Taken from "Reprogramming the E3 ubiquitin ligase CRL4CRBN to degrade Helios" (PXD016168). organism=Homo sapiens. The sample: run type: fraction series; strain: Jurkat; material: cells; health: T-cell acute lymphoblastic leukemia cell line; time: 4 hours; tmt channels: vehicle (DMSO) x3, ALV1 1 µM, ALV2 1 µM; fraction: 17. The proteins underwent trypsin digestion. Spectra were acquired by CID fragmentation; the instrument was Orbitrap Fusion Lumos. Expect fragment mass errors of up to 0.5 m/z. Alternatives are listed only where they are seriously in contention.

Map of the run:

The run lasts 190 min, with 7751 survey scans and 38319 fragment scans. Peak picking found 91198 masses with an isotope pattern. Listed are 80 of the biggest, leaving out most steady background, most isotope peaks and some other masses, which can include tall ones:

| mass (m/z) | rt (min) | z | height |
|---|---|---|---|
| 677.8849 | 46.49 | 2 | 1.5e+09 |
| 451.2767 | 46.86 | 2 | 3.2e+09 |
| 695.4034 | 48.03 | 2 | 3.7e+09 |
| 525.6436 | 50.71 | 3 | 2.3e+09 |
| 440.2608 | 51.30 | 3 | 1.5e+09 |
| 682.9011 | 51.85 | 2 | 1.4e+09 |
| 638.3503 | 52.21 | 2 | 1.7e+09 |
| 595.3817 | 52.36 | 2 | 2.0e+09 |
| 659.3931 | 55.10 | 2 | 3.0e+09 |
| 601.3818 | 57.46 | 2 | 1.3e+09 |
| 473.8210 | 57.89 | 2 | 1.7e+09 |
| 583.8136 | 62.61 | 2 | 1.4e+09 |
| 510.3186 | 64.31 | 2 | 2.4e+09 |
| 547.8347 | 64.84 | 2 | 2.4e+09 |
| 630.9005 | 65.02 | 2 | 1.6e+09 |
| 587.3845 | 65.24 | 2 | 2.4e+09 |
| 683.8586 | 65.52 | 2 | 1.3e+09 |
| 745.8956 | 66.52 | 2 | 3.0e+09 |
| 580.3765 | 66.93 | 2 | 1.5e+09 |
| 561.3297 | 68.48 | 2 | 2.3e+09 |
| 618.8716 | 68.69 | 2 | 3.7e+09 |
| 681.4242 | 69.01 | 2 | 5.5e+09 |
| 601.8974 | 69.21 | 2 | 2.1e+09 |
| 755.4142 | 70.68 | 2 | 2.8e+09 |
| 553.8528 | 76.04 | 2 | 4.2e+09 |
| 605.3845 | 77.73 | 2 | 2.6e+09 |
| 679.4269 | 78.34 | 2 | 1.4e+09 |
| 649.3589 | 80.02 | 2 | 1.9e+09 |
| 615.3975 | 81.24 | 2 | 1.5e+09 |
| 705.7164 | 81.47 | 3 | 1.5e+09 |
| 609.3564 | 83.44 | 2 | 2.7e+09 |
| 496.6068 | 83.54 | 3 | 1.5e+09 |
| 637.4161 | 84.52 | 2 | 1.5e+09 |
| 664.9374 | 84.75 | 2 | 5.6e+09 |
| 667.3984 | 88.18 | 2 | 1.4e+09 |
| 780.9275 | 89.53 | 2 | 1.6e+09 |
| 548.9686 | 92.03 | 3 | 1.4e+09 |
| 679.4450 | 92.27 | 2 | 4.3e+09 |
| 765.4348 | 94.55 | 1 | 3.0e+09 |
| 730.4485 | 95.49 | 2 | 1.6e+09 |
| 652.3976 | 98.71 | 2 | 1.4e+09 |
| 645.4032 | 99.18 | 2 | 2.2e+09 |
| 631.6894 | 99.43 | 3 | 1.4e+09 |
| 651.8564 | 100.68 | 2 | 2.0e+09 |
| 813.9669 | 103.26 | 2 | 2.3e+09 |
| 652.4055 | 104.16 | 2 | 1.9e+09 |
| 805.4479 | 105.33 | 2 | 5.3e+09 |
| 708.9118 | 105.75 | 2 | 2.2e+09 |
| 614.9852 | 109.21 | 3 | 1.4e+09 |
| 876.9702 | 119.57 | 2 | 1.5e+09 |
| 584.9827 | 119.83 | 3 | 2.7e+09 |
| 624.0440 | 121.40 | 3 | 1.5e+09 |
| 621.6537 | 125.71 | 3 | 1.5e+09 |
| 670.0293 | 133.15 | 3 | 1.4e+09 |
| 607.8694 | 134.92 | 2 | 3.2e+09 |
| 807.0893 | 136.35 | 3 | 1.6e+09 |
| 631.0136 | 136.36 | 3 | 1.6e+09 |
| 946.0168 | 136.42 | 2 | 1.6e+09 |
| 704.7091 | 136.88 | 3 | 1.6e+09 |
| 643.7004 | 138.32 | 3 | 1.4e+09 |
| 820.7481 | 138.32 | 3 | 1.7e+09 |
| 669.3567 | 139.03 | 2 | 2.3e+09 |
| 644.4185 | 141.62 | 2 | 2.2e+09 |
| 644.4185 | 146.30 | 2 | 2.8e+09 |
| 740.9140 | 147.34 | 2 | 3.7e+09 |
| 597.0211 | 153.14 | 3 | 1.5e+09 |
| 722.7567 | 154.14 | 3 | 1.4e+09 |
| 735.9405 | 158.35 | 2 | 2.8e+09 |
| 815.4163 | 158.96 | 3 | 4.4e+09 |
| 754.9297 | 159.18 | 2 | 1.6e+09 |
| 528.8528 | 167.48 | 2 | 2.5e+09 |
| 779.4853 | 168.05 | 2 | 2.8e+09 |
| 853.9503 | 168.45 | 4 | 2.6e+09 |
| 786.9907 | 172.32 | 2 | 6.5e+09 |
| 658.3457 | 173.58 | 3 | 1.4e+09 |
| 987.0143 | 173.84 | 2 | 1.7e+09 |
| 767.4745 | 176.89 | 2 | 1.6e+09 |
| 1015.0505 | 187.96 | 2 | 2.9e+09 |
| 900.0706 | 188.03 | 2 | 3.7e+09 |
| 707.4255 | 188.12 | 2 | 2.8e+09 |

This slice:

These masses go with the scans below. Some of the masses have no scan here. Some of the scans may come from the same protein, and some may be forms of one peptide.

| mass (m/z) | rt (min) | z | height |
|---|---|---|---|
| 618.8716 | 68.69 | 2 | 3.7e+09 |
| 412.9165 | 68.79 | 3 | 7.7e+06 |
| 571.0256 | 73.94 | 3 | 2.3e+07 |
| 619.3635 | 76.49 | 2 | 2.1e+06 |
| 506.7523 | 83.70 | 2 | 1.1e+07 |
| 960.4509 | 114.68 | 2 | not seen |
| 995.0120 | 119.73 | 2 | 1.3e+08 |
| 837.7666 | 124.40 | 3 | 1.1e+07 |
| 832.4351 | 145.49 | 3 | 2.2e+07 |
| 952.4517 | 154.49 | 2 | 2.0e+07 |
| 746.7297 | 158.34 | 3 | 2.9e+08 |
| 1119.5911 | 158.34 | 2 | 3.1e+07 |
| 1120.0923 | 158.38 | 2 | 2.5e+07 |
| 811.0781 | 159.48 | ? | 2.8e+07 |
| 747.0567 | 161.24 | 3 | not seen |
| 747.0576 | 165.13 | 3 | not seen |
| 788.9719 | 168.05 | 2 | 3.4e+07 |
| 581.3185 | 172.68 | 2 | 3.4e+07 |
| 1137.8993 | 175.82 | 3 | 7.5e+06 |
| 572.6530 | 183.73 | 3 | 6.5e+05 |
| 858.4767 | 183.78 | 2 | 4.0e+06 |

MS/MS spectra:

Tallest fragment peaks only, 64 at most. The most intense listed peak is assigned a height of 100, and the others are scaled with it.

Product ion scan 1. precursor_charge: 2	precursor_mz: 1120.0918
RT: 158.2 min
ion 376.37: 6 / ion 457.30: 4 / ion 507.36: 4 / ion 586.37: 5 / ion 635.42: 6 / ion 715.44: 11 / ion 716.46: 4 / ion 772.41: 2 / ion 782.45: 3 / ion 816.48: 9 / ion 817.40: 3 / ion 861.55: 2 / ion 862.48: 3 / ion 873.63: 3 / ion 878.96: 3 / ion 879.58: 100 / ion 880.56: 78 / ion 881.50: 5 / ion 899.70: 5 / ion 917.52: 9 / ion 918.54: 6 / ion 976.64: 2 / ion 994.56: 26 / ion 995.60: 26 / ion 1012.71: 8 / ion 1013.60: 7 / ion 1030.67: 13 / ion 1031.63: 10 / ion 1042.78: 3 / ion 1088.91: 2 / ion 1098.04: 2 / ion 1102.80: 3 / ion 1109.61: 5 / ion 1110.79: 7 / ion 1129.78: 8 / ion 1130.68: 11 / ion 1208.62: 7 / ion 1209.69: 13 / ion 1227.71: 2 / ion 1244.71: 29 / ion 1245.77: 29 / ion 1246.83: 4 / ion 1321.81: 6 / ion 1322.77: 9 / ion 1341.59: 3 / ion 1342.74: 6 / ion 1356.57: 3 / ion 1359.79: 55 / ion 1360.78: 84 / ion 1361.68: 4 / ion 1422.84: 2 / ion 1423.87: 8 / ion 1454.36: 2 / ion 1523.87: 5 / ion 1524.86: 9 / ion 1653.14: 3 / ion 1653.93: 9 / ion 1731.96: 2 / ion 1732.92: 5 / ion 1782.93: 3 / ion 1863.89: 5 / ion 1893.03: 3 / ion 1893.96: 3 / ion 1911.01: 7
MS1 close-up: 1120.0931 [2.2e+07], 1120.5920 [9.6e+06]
What it could be:
1. (tmt)-VQEETTLVDDPFQMK(tmt) as its M+1 isotope (99%)
Protein: Splicing factor C9orf78 (C9orf78, Q9NZ63)
Ions assigned: 376.37 is y(1), 457.30 is b(2), 507.36 is y(2), 586.37 is b(3), 635.42 is y(3), 715.44 is b(4), 716.46 is b(4) isotope, 782.45 is y(4), 816.48 is b(5), 817.40 is b(5) isotope, 861.55 is y(5)-H2O, 862.48 is y(5)-NH3, 879.58 is y(5), 917.52 is b(6), 918.54 is b(6) isotope, 976.64 is y(6)-H2O, 994.56 is y(6), 1012.71 is b(7)-H2O, 1030.67 is b(7), 1031.63 is b(7) isotope, 1109.61 is y(7), 1110.79 is prec-H2O²⁺, 1129.78 is b(8), 1208.62 is y(8), 1227.71 is b(9)-NH3, 1244.71 is b(9), 1321.81 is y(9), 1342.74 is b(10)-NH3, 1359.79 is b(10), 1422.84 is y(10), 1523.87 is y(11), 1731.96 is b(13), 1893.03 is y(14)-NH3, 1893.96 is y(14)-NH3 isotope

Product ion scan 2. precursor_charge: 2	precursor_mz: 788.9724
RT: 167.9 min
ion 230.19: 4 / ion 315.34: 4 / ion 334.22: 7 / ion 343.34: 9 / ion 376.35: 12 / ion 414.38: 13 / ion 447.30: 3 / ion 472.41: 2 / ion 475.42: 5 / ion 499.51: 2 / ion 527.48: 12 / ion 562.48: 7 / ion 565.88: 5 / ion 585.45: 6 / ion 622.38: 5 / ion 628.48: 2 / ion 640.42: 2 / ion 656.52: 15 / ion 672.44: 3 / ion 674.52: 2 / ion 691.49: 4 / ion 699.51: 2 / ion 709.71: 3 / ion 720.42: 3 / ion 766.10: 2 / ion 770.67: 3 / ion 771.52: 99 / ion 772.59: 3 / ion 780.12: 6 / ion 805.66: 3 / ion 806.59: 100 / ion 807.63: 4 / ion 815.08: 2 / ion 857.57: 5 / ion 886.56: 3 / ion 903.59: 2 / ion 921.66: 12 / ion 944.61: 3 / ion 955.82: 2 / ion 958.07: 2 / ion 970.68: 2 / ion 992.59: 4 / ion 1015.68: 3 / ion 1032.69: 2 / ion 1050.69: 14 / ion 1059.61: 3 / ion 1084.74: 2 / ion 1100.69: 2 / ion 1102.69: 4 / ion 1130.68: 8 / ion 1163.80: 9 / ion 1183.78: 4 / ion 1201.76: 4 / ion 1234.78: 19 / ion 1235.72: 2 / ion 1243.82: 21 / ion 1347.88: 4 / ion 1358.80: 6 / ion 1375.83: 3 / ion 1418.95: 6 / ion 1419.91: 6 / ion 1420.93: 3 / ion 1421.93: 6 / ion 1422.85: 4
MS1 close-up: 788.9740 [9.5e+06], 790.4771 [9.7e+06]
What it could be:
1. (tmt)-IAIEDPFSVK(tmt) (99%)
Protein: Terminal uridylyltransferase 4 (TUT4, Q5TAX3)
Ions assigned: 315.34 is a(1), 343.34 is b(1), 376.35 is y(1), 414.38 is b(2), 475.42 is y(2), 499.51 is a(3), 527.48 is b(3), 562.48 is y(3), 656.52 is b(4), 691.49 is y(4)-H2O, 771.52 is b(5), 772.59 is b(5) isotope, 780.12 is prec-H2O²⁺, 806.59 is y(5), 807.63 is y(5) isotope, 903.59 is y(6)-H2O, 921.66 is y(6), 1015.68 is b(7), 1032.69 is y(7)-H2O, 1050.69 is y(7), 1084.74 is b(8)-H2O, 1102.69 is b(8), 1163.80 is y(8), 1183.78 is b(9)-H2O, 1201.76 is b(9), 1234.78 is y(9), 1235.72 is y(9) isotope

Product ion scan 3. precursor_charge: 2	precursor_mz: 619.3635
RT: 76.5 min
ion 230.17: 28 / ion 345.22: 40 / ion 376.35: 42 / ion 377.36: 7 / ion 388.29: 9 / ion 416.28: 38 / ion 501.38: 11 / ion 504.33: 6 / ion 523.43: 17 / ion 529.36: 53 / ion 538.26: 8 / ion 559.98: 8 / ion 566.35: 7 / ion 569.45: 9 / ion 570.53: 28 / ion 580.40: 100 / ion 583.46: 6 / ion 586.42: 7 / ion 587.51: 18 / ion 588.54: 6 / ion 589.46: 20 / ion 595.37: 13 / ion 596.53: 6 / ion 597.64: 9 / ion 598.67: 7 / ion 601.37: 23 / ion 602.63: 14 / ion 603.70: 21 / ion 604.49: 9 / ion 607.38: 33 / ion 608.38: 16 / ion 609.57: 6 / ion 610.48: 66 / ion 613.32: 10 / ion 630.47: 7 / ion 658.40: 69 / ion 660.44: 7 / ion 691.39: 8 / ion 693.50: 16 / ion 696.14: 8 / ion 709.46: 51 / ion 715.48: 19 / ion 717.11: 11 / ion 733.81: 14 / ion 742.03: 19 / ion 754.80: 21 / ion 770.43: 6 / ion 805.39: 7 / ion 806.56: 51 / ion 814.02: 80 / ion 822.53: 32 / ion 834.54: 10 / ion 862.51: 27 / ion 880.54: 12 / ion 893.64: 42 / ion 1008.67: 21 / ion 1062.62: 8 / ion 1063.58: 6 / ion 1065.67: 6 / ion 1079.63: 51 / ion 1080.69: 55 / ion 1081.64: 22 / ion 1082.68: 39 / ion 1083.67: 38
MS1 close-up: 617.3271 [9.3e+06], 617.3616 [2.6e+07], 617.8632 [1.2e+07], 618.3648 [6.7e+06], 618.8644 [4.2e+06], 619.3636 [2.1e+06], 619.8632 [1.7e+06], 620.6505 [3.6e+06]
What it could be:
1. (tmt)-DALQ(deam)GFK(tmt) (99%)
Protein: U1 small nuclear ribonucleoprotein A (SNRPA, P09012) (or a close relative)
Ions assigned: 345.22 is b(1), 376.35 is y(1), 377.36 is y(1) isotope, 388.29 is a(2), 416.28 is b(2), 501.38 is a(3), 523.43 is y(2), 529.36 is b(3), 580.40 is y(3), 610.48 is prec-H2O²⁺, 630.47 is a(4), 658.40 is b(4), 691.39 is y(4)-H2O, 709.46 is y(4), 715.48 is b(5), 822.53 is y(5), 834.54 is a(6), 862.51 is b(6), 893.64 is y(6)

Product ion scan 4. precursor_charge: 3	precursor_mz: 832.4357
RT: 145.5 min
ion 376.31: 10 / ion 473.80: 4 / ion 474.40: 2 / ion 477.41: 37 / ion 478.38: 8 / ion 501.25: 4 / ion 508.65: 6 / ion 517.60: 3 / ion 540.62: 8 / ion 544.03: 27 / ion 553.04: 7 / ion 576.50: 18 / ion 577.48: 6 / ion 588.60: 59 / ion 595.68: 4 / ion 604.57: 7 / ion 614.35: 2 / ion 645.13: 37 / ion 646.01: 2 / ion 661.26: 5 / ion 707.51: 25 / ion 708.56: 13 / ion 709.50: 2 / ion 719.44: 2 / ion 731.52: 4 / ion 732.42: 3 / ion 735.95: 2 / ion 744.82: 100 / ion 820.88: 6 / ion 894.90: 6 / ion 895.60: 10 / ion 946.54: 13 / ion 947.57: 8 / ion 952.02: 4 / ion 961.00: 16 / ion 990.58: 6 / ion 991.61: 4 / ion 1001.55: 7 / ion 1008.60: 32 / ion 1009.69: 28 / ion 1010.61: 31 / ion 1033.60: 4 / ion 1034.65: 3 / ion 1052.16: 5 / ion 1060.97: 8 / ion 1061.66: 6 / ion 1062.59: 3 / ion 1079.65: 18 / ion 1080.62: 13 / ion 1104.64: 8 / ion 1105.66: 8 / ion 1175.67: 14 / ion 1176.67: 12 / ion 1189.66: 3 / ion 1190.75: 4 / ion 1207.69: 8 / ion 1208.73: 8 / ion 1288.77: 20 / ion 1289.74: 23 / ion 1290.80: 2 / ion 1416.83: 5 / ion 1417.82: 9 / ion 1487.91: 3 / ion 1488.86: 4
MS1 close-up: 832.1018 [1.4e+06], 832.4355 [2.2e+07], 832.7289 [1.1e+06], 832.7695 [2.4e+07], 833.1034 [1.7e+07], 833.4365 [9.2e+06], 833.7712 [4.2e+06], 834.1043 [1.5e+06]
What it could be:
1. (tmt)-C(cam)LSENISAAIQAN(deam)GEMVTK(tmt) (95%)
Protein: Exportin-1 (XPO1, O14980)
Ions assigned: 376.31 is y(1), 477.41 is y(2), 478.38 is y(2) isotope, 576.50 is y(3), 577.48 is y(3) isotope, 588.60 is b(9)²⁺, 604.57 is y(9)²⁺, 645.13 is b(10)²⁺, 707.51 is y(4), 708.56 is y(4) isotope, 719.44 is b(4), 744.82 is b(12)²⁺, 946.54 is b(6), 947.57 is b(6) isotope, 990.58 is y(7)-H2O, 1008.60 is y(7), 1033.60 is b(7), 1034.65 is b(7) isotope, 1060.97 is b(18)²⁺, 1061.66 is y(8)-H2O, 1079.65 is y(8), 1080.62 is y(8) isotope, 1104.64 is b(8), 1175.67 is b(9), 1176.67 is b(9) isotope, 1189.66 is y(9)-H2O, 1207.69 is y(9), 1208.73 is y(9) isotope, 1288.77 is b(10), 1416.83 is b(11), 1487.91 is b(12)

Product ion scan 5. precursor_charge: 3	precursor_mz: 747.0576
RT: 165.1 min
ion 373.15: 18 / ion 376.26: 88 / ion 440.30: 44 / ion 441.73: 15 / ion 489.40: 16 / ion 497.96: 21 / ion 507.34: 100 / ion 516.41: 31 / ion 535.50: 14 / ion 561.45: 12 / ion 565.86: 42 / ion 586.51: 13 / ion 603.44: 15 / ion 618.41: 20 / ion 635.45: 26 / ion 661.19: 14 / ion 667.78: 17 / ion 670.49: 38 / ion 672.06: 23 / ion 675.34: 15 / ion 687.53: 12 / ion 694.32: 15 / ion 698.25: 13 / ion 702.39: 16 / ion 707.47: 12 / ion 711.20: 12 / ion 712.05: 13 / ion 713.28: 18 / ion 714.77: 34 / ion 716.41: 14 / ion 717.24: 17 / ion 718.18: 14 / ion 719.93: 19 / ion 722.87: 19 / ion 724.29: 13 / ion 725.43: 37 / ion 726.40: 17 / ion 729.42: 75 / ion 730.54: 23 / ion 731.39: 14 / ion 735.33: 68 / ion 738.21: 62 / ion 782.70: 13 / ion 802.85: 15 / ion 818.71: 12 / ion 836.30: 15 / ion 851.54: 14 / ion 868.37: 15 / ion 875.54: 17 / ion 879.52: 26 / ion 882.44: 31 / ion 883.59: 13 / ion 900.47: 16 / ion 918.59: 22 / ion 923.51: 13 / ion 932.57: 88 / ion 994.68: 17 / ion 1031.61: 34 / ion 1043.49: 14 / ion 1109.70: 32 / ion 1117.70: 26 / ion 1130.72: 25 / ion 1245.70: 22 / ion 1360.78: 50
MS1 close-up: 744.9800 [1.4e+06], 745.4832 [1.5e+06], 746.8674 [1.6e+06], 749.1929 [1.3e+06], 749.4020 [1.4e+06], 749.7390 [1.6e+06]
What it could be:
1. (tmt)-VQ(deam)EETTLVDDPFQMK(tmt) (90%)
Protein: Splicing factor C9orf78 (C9orf78, Q9NZ63)
Ions assigned: 376.26 is y(1), 440.30 is b(2)-H2O or y(5)²⁺, 489.40 is y(2)-H2O, 497.96 is y(6)²⁺, 507.34 is y(2), 516.41 is b(7)²⁺, 565.86 is b(8)²⁺, 618.41 is y(3)-NH3, 635.45 is y(3), 672.06 is b(10)-H2O²⁺, 712.05 is y(10)²⁺, 716.41 is b(4), 729.42 is b(11)²⁺, 879.52 is y(5), 900.47 is b(6)-H2O, 918.59 is b(6), 923.51 is b(14)-H2O²⁺, 932.57 is b(14)²⁺, 994.68 is y(6), 1031.61 is b(7), 1109.70 is y(7), 1130.72 is b(8), 1245.70 is b(9), 1360.78 is b(10)

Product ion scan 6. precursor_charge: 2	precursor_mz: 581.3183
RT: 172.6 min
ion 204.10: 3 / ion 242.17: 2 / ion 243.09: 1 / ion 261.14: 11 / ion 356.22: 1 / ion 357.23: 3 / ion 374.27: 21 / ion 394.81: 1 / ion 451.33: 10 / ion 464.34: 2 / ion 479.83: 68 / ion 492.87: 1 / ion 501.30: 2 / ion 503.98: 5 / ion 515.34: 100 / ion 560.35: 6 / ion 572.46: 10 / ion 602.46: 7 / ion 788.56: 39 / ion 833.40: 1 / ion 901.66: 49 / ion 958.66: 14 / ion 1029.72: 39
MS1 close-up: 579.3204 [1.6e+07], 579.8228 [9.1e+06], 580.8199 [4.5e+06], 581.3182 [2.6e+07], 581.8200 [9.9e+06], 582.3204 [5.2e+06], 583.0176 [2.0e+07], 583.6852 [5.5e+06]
What it could be:
1. (tmt)-VC(cam)LWLGAN (99%)
Protein: Prefoldin subunit 3 (VBP1, P61758)
Ions assigned: 204.10 is y(2), 261.14 is y(3), 357.23 is y(4)-NH3, 374.27 is y(4), 560.35 is y(5), 572.46 is prec-H2O²⁺, 602.46 is b(3), 788.56 is b(4), 901.66 is b(5), 958.66 is b(6), 1029.72 is b(7)

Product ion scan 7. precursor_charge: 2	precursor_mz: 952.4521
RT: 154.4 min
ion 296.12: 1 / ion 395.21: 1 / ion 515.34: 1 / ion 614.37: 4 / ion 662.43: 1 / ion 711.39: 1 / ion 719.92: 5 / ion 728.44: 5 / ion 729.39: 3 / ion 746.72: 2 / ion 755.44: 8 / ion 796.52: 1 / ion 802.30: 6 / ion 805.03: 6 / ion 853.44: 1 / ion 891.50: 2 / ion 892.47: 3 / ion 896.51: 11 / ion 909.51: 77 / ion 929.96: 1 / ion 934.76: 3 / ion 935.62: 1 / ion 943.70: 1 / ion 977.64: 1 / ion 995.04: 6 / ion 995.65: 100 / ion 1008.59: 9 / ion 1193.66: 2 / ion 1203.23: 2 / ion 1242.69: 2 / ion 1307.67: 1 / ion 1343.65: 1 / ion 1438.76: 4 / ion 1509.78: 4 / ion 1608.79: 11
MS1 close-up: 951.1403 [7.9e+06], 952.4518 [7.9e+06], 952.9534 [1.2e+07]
What it could be:
1. (tmt)-DSETSFVPTNMAVNY (99%)
Protein: Splicing factor C9orf78 (C9orf78, Q9NZ63)
Ions assigned: 662.43 is b(4), 711.39 is y(6), 891.50 is y(8)-H2O, 892.47 is y(8)-NH3, 896.51 is b(6), 909.51 is y(8), 995.65 is b(7), 1008.59 is y(9), 1193.66 is b(9), 1307.67 is b(10), 1438.76 is b(11), 1509.78 is b(12), 1608.79 is b(13)

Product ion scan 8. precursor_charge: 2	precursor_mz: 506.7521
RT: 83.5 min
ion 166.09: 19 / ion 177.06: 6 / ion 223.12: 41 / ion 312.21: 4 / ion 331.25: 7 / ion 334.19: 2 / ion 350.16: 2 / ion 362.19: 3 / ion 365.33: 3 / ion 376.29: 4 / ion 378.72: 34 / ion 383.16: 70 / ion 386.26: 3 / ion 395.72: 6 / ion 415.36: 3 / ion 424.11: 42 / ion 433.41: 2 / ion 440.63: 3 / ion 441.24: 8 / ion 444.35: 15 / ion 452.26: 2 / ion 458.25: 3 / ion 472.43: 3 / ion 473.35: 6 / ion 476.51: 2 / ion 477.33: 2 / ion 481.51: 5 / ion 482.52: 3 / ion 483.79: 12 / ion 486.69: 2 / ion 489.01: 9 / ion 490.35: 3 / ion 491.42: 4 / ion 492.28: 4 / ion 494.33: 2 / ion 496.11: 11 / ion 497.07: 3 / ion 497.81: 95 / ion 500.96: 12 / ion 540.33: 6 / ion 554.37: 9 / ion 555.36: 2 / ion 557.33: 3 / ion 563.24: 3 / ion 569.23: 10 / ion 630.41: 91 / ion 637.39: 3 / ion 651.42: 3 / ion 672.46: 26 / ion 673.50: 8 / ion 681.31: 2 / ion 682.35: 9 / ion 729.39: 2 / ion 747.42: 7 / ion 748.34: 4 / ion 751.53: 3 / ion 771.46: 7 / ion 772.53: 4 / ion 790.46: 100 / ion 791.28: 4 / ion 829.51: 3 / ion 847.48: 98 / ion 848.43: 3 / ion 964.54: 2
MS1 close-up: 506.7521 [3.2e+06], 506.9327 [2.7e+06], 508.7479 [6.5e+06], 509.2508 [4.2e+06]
What it could be:
1. (tmt)-TLGEC(cam)GF (99%)
Protein: Elongin-B (ELOB, Q15370)
Ions assigned: 166.09 is y(1), 223.12 is y(2), 331.25 is b(1), 383.16 is y(3), 444.35 is b(2), 473.35 is a(3), 497.81 is prec-H2O²⁺, 569.23 is y(5), 630.41 is b(4), 682.35 is y(6), 790.46 is b(5), 791.28 is b(5) isotope, 829.51 is b(6)-H2O, 847.48 is b(6), 848.43 is b(6) isotope

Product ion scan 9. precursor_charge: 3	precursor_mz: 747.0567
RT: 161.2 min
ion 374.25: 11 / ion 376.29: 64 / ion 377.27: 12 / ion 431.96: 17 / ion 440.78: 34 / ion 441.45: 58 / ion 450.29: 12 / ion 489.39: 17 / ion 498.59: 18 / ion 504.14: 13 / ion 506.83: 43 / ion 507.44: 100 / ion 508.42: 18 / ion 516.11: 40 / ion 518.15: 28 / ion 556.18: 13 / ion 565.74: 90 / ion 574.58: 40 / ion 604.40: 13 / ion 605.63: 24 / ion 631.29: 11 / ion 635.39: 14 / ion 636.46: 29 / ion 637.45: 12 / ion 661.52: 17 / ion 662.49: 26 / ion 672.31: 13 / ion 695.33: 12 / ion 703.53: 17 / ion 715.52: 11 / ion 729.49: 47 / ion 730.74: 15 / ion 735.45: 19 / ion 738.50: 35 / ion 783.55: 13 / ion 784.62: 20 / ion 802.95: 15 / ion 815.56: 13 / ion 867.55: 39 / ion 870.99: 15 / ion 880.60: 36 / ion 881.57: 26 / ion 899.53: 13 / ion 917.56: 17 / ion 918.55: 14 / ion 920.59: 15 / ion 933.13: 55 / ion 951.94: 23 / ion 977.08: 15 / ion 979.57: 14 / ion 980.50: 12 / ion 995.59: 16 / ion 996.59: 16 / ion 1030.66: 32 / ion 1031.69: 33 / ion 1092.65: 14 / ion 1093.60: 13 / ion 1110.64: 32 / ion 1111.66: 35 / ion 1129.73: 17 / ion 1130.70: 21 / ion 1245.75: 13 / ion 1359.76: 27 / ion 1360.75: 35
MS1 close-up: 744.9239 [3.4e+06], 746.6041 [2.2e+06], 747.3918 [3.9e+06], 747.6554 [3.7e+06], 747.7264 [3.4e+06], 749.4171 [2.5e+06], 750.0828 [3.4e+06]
The same precursor as scan 5, but 4 min earlier. A modification may sit on another residue here, which would move the fragments between the two sites. The peaks in common include that scan's b(7)²⁺, b(8)²⁺, y(1) and y(2).
What it could be:
1. (tmt)-VQEETTLVDDPFQ(deam)MK(tmt) (90%)
Protein: Splicing factor C9orf78 (C9orf78, Q9NZ63)
Ions assigned: 376.29 is y(1), 377.27 is y(1) isotope, 440.78 is y(5)²⁺, 489.39 is y(2)-H2O, 498.59 is y(6)²⁺, 506.83 is b(7)-H2O²⁺, 507.44 is y(2), 508.42 is y(2) isotope, 516.11 is b(7)²⁺, 565.74 is b(8)²⁺, 605.63 is y(8)²⁺, 636.46 is y(3), 637.45 is y(3) isotope, 715.52 is b(4), 783.55 is y(4), 880.60 is y(5), 881.57 is y(5) isotope, 899.53 is b(6)-H2O, 917.56 is b(6), 995.59 is y(6), 1030.66 is b(7), 1092.65 is y(7)-H2O, 1110.64 is y(7), 1129.73 is b(8), 1359.76 is b(10)

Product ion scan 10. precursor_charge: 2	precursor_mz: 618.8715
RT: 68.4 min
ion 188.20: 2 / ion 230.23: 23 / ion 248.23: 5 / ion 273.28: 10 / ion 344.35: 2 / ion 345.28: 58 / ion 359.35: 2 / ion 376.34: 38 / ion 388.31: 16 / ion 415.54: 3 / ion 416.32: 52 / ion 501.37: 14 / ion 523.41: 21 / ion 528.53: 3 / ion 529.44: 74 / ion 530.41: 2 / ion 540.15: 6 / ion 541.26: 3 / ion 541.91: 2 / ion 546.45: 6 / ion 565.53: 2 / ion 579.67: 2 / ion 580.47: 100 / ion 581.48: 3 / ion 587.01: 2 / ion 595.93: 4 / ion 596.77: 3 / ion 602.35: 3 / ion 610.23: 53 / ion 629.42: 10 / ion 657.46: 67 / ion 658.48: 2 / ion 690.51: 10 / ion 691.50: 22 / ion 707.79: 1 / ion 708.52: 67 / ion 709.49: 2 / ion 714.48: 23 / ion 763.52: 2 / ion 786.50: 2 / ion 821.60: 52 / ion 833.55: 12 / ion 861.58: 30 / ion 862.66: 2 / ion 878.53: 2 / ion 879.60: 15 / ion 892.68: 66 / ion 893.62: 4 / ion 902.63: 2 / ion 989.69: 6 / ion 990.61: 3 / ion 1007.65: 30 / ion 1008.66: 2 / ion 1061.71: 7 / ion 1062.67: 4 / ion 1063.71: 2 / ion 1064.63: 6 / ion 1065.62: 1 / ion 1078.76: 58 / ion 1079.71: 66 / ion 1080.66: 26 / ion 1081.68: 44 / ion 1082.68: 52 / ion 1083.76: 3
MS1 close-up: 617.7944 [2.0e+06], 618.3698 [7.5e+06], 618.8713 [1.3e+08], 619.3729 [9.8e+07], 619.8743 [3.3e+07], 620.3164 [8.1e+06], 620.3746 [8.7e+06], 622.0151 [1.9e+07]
Against scan 3, the neutral mass is about 0.98 Da lighter. Recurring here: that scan's b(1), b(2), b(3), y(1), y(2) and y(3).
What it could be:
1. (tmt)-DALQGFK(tmt) (99%)
Protein: U1 small nuclear ribonucleoprotein A (SNRPA, P09012) (or a close relative)
Ions assigned: 345.28 is b(1), 376.34 is y(1), 388.31 is a(2), 416.32 is b(2), 501.37 is a(3), 523.41 is y(2), 529.44 is b(3), 530.41 is b(3) isotope, 580.47 is y(3), 581.48 is y(3) isotope, 610.23 is prec-H2O²⁺, 629.42 is a(4), 657.46 is b(4), 658.48 is b(4) isotope, 690.51 is y(4)-H2O, 691.50 is y(4)-NH3, 708.52 is y(4), 709.49 is y(4) isotope, 714.48 is b(5), 821.60 is y(5), 833.55 is a(6), 861.58 is b(6), 862.66 is b(6) isotope, 892.68 is y(6), 893.62 is y(6) isotope

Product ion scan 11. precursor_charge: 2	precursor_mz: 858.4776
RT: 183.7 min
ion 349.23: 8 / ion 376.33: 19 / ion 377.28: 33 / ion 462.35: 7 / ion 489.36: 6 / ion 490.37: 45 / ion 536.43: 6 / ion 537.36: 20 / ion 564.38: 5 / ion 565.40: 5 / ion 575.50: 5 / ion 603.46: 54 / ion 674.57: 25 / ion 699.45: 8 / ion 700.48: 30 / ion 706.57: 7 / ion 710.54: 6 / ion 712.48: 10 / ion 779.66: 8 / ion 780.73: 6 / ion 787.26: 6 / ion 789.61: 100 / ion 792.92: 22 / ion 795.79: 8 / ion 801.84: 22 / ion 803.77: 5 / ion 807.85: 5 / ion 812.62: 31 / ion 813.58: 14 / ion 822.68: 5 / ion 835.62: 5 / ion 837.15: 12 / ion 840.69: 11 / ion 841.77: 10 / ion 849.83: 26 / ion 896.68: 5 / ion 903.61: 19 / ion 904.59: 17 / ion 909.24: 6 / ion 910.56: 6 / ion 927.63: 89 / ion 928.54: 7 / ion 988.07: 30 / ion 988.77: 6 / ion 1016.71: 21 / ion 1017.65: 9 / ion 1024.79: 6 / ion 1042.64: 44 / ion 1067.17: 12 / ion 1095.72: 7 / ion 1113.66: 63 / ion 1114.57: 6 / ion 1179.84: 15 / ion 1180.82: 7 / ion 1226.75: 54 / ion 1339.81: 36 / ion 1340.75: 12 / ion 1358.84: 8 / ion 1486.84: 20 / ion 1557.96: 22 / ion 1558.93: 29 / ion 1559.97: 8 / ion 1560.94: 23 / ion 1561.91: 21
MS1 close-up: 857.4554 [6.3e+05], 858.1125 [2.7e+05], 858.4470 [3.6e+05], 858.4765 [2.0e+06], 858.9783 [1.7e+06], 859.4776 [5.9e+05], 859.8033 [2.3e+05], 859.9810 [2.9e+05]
What it could be:
1. (tmt)-FLLADN(deam)LYC(cam)K(tmt) (85%)
Protein: Prefoldin subunit 3 (VBP1, P61758)
Ions assigned: 349.23 is a(1), 376.33 is y(1), 377.28 is b(1), 462.35 is a(2), 490.37 is b(2), 536.43 is y(2), 575.50 is a(3), 603.46 is b(3), 674.57 is b(4), 699.45 is y(3), 789.61 is b(5), 812.62 is y(4), 813.58 is y(4) isotope, 849.83 is prec-H2O²⁺, 910.56 is y(5)-NH3, 927.63 is y(5), 928.54 is y(5) isotope, 1042.64 is y(6), 1095.72 is y(7)-H2O, 1113.66 is y(7), 1114.57 is y(7) isotope, 1226.75 is y(8), 1339.81 is y(9)

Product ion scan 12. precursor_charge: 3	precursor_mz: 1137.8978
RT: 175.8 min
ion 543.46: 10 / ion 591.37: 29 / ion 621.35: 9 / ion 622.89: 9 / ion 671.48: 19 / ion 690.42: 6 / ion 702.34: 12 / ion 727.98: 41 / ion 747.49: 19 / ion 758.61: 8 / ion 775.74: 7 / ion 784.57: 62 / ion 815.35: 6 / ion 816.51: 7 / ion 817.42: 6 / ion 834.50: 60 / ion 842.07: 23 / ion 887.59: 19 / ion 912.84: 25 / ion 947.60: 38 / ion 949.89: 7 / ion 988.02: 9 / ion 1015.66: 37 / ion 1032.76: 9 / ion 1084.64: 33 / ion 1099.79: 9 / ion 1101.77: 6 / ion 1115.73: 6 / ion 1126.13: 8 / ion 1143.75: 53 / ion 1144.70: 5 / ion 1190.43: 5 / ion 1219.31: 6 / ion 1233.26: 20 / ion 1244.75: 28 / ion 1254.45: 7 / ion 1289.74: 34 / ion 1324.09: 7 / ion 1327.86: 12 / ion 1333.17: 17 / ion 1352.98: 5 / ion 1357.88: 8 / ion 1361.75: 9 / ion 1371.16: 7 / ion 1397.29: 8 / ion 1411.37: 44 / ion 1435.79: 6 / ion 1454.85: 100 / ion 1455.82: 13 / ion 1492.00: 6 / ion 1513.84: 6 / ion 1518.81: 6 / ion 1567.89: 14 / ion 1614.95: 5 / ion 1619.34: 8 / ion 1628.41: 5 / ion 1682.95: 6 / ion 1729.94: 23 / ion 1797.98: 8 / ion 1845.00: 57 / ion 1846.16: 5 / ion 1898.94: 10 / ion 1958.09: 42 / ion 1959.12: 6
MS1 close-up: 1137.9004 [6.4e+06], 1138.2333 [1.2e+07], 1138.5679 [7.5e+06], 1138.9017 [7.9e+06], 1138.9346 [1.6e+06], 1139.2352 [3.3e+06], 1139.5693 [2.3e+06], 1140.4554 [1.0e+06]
What it could be:
1. (tmt)-SLLQSEQQPSWTDDLPLC(cam)HLSGVGSASNR (99%)
Protein: TGF-beta-activated kinase 1 and MAP3K7-binding protein 1 (TAB1, Q15750)
Ions assigned: 543.46 is b(3), 591.37 is y(6), 622.89 is y(12)²⁺, 671.48 is b(4), 690.42 is y(7), 727.98 is y(14)²⁺, 747.49 is y(8), 758.61 is b(5), 784.57 is y(15)²⁺, 816.51 is y(9)-H2O, 834.50 is y(9), 842.07 is y(16)²⁺, 887.59 is b(6), 947.60 is y(10), 1015.66 is b(7), 1032.76 is y(28)³⁺, 1084.64 is y(11), 1115.73 is a(8), 1126.13 is y(21)-H2O²⁺, 1143.75 is b(8), 1144.70 is b(8) isotope, 1233.26 is b(19)²⁺, 1244.75 is y(12), 1289.74 is b(20)²⁺, 1327.86 is y(24)²⁺ or b(10), 1333.17 is b(21)²⁺, 1352.98 is b(22)-H2O²⁺, 1357.88 is y(13), 1361.75 is b(22)²⁺, 1371.16 is y(25)²⁺, 1411.37 is b(23)²⁺, 1454.85 is y(14), 1455.82 is y(14) isotope, 1492.00 is y(27)²⁺, 1513.84 is b(11), 1518.81 is b(26)²⁺, 1567.89 is y(15), 1614.95 is b(12), 1619.34 is b(28)²⁺, 1682.95 is y(16), 1729.94 is b(13), 1797.98 is y(17), 1845.00 is b(14), 1846.16 is b(14) isotope, 1898.94 is y(18), 1958.09 is b(15), 1959.12 is b(15) isotope

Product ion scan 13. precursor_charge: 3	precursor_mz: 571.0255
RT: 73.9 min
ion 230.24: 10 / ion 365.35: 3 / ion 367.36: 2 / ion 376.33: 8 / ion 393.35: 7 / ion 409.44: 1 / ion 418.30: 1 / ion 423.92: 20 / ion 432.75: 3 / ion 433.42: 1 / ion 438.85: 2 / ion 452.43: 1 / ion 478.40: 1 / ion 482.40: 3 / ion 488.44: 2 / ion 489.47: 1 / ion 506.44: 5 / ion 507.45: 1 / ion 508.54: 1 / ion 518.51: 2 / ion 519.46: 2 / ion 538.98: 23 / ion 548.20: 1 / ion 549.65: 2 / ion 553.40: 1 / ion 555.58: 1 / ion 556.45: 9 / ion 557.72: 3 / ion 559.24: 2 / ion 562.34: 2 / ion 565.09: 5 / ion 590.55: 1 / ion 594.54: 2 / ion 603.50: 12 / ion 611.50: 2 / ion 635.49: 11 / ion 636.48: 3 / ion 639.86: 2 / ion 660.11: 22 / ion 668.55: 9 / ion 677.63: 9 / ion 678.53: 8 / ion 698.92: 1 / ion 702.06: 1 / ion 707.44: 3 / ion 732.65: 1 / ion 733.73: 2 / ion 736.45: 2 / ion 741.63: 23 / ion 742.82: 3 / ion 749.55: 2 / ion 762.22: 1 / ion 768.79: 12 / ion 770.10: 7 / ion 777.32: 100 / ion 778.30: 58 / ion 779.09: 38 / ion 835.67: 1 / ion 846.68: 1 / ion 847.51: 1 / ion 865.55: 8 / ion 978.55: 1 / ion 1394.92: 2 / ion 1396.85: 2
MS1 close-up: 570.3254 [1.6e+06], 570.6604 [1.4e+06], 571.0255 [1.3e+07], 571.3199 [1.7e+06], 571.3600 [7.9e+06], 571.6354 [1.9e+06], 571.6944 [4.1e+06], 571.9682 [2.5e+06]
What it could be:
1. (tmt)-YIETELK(tmt)K(tmt) (99%)
Protein: Splicing factor C9orf78 (C9orf78, Q9NZ63)
Ions assigned: 365.35 is a(1), 367.36 is y(2)²⁺, 376.33 is y(1), 393.35 is b(1), 423.92 is y(3)²⁺, 506.44 is b(2), 507.45 is b(2) isotope, 538.98 is y(5)²⁺, 565.09 is prec-H2O³⁺, 603.50 is y(6)²⁺, 635.49 is b(3), 636.48 is b(3) isotope, 668.55 is b(7)²⁺, 733.73 is y(2), 865.55 is b(5)

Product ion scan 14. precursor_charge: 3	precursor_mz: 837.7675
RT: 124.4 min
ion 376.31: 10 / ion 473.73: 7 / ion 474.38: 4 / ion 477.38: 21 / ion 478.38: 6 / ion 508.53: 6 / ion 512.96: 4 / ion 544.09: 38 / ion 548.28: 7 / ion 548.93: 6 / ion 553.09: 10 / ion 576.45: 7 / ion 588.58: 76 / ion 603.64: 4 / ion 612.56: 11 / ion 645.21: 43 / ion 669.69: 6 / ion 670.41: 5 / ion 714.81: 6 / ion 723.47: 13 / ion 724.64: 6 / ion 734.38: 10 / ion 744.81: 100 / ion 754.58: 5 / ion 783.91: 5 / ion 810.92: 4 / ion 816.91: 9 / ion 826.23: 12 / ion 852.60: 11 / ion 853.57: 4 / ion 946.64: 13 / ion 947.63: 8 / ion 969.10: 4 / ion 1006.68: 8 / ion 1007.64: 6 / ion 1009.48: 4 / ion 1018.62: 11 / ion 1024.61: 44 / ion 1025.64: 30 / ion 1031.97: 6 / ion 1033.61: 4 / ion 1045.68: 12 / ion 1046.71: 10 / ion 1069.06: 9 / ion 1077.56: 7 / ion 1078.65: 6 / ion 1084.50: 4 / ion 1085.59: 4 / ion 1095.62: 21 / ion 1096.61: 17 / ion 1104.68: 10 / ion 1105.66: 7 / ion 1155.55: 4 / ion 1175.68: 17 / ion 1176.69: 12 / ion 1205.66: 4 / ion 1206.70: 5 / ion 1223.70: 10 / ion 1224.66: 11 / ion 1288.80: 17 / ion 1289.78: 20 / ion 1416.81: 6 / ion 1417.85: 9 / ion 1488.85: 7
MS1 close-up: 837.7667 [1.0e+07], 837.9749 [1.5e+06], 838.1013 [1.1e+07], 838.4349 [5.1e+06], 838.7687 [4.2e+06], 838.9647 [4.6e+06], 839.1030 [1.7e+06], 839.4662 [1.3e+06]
Against scan 4, this peptide measures about 16.00 Da heavier. Shared peaks include scan 4's b(9)²⁺, b(10), b(10)²⁺, b(11), b(12)²⁺, y(1), y(2) and y(3). Shifted by that mass, divided by the ion's charge: that scan's y(4) to 723.47, y(7) to 1024.61, y(8) to 1095.62, y(9) to 1223.70, y(9)²⁺ to 612.56.
What it could be:
1. (tmt)-C(cam)LSENISAAIQAN(deam)GEM(ox)VTK(tmt) (90%)
Protein: Exportin-1 (XPO1, O14980)
Ions assigned: 376.31 is y(1), 477.38 is y(2), 478.38 is y(2) isotope, 512.96 is y(7)²⁺, 553.09 is b(8)²⁺, 576.45 is y(3), 588.58 is b(9)²⁺, 612.56 is y(9)²⁺, 645.21 is b(10)²⁺, 723.47 is y(4), 724.64 is y(4) isotope, 744.81 is b(12)²⁺, 852.60 is y(5), 853.57 is y(5) isotope, 946.64 is b(6), 947.63 is b(6) isotope, 1006.68 is y(7)-H2O, 1024.61 is y(7), 1025.64 is y(7) isotope, 1033.61 is b(7), 1077.56 is y(8)-H2O, 1095.62 is y(8), 1096.61 is y(8) isotope, 1104.68 is b(8), 1105.66 is b(8) isotope, 1175.68 is b(9), 1176.69 is b(9) isotope, 1205.66 is y(9)-H2O, 1206.70 is y(9)-NH3, 1223.70 is y(9), 1288.80 is b(10), 1416.81 is b(11)

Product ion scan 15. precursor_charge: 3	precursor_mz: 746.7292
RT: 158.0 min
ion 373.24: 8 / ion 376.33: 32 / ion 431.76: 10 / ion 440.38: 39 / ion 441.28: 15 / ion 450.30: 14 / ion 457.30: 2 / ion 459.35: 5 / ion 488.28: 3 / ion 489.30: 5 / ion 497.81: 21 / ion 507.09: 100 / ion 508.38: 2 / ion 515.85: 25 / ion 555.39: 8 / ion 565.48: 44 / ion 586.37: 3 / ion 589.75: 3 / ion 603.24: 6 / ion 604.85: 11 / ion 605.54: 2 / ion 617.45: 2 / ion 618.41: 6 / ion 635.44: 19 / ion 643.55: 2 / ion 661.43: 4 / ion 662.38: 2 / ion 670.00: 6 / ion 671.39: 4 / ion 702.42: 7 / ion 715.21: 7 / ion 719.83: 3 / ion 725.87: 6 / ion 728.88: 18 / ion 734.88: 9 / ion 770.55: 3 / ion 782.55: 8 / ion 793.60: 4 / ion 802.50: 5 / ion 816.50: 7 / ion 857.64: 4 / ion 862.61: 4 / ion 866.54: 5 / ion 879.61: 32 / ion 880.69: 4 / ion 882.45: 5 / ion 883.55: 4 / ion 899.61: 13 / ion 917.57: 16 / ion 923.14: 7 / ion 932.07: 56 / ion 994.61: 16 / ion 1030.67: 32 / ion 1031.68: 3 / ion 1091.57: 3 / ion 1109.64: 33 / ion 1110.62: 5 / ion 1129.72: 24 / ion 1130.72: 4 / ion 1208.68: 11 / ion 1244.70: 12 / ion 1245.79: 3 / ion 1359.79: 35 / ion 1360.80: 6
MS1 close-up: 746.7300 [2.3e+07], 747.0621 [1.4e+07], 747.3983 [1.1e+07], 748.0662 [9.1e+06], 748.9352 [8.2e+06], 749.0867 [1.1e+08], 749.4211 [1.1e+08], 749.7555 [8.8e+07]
Relative to scan 9, this peptide measures about 0.98 Da lighter. Recurring here: that scan's b(6), b(7), b(7)²⁺, b(8), b(8)²⁺, b(10) and y(1).
What it could be:
1. (tmt)-VQEETTLVDDPFQMK(tmt) (99%)
Protein: Splicing factor C9orf78 (C9orf78, Q9NZ63)
Ions assigned: 376.33 is y(1), 440.38 is b(2)-NH3 or y(5)²⁺, 457.30 is b(2), 497.81 is y(6)²⁺, 507.09 is b(7)-H2O²⁺, 515.85 is b(7)²⁺, 555.39 is y(7)²⁺, 565.48 is b(8)²⁺, 586.37 is b(3), 604.85 is y(8)²⁺, 617.45 is y(3)-H2O, 618.41 is y(3)-NH3, 635.44 is y(3), 661.43 is y(9)²⁺, 671.39 is b(10)-H2O²⁺, 728.88 is b(11)²⁺, 782.55 is y(4), 793.60 is b(12)-H2O²⁺, 802.50 is b(12)²⁺, 816.50 is b(5), 857.64 is b(13)-H2O²⁺, 862.61 is y(5)-NH3, 866.54 is b(13)²⁺, 879.61 is y(5), 880.69 is y(5) isotope, 899.61 is b(6)-H2O, 917.57 is b(6), 923.14 is b(14)-H2O²⁺, 932.07 is b(14)²⁺, 994.61 is y(6), 1030.67 is b(7), 1031.68 is b(7) isotope, 1109.64 is y(7), 1110.62 is y(7) isotope, 1129.72 is b(8), 1130.72 is b(8) isotope, 1208.68 is y(8), 1244.70 is b(9), 1245.79 is b(9) isotope, 1359.79 is b(10), 1360.80 is b(10) isotope

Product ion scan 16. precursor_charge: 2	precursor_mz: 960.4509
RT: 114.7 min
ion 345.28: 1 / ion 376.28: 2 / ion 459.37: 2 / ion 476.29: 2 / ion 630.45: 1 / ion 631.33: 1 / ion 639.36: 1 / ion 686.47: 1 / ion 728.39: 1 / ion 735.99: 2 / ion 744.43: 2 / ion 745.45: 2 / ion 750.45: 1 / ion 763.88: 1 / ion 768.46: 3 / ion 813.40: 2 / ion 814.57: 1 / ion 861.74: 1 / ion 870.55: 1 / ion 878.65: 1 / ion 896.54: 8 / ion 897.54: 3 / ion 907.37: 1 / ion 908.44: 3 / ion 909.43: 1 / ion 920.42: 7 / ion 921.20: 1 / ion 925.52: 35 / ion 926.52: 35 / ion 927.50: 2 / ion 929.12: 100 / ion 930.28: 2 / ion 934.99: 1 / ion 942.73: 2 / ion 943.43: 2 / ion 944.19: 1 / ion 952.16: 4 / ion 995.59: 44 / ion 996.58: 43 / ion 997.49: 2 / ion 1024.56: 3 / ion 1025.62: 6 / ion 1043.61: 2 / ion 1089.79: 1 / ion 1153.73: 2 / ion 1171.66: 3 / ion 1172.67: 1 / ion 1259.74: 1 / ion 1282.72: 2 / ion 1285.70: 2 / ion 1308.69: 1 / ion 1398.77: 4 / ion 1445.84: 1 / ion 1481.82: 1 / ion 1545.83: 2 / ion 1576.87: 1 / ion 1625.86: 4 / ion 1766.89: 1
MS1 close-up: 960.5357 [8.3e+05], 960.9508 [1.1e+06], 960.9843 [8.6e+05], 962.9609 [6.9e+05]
What it could be:
1. (tmt)-DSETSFVPTNM(ox)AVNY (45%)
Protein: Splicing factor C9orf78 (C9orf78, Q9NZ63), if the peptide is right
Ions assigned: 896.54 is b(6), 897.54 is b(6) isotope, 908.44 is y(8)-NH3, 909.43 is y(8)-NH3 isotope, 925.52 is y(8), 995.59 is b(7), 1024.56 is y(9), 1171.66 is y(10), 1172.67 is y(10) isotope

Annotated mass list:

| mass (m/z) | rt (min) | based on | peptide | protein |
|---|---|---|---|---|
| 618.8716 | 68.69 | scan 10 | (tmt)-DALQGFK(tmt) | SNRPA (or a close relative) |
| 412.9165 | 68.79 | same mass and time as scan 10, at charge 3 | (tmt)-DALQGFK(tmt) | SNRPA (or a close relative) |
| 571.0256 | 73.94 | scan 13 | (tmt)-YIETELK(tmt)K(tmt) | C9orf78 |
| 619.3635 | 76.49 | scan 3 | (tmt)-DALQ(deam)GFK(tmt) | SNRPA (or a close relative) |
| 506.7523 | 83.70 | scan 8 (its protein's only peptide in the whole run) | (tmt)-TLGEC(cam)GF | ELOB (rests on one peptide) |
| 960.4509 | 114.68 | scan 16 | (tmt)-DSETSFVPTNM(ox)AVNY (only a guess) | C9orf78, if the peptide is right |
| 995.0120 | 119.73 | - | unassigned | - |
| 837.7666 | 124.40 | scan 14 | (tmt)-C(cam)LSENISAAIQAN(deam)GEM(ox)VTK(tmt) | XPO1 |
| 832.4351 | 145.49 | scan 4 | (tmt)-C(cam)LSENISAAIQAN(deam)GEMVTK(tmt) | XPO1 |
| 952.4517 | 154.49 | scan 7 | (tmt)-DSETSFVPTNMAVNY | C9orf78 |
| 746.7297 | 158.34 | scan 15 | (tmt)-VQEETTLVDDPFQMK(tmt) | C9orf78 |
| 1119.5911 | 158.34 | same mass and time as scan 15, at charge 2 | (tmt)-VQEETTLVDDPFQMK(tmt) | C9orf78 |
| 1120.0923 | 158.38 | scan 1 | (tmt)-VQEETTLVDDPFQMK(tmt) as its M+1 isotope | C9orf78 |
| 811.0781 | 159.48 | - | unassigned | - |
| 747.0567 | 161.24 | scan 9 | (tmt)-VQEETTLVDDPFQ(deam)MK(tmt) | C9orf78 |
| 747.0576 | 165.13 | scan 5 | (tmt)-VQ(deam)EETTLVDDPFQMK(tmt) | C9orf78 |
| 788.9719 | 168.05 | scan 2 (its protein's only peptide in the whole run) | (tmt)-IAIEDPFSVK(tmt) | TUT4 (rests on one peptide) |
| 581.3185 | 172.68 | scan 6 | (tmt)-VC(cam)LWLGAN | VBP1 |
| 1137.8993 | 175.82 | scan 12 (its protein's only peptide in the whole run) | (tmt)-SLLQSEQQPSWTDDLPLC(cam)HLSGVGSASNR | TAB1 (rests on one peptide) |
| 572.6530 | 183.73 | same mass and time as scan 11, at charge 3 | (tmt)-FLLADN(deam)LYC(cam)K(tmt) | VBP1 |
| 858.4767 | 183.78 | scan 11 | (tmt)-FLLADN(deam)LYC(cam)K(tmt) | VBP1 |

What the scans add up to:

- Scans 1, 5, 7, 9, 13 and 15: 3 peptides of Splicing factor C9orf78 (C9orf78, Q9NZ63). These scans cover residues 58-72, 118-125 and 207-221 of its 289 residues. Scan 16 may belong here too.
- Scans 6 and 11: 2 peptides of Prefoldin subunit 3 (VBP1, P61758). These scans cover residues 105-114 and 123-130 of its 197 residues.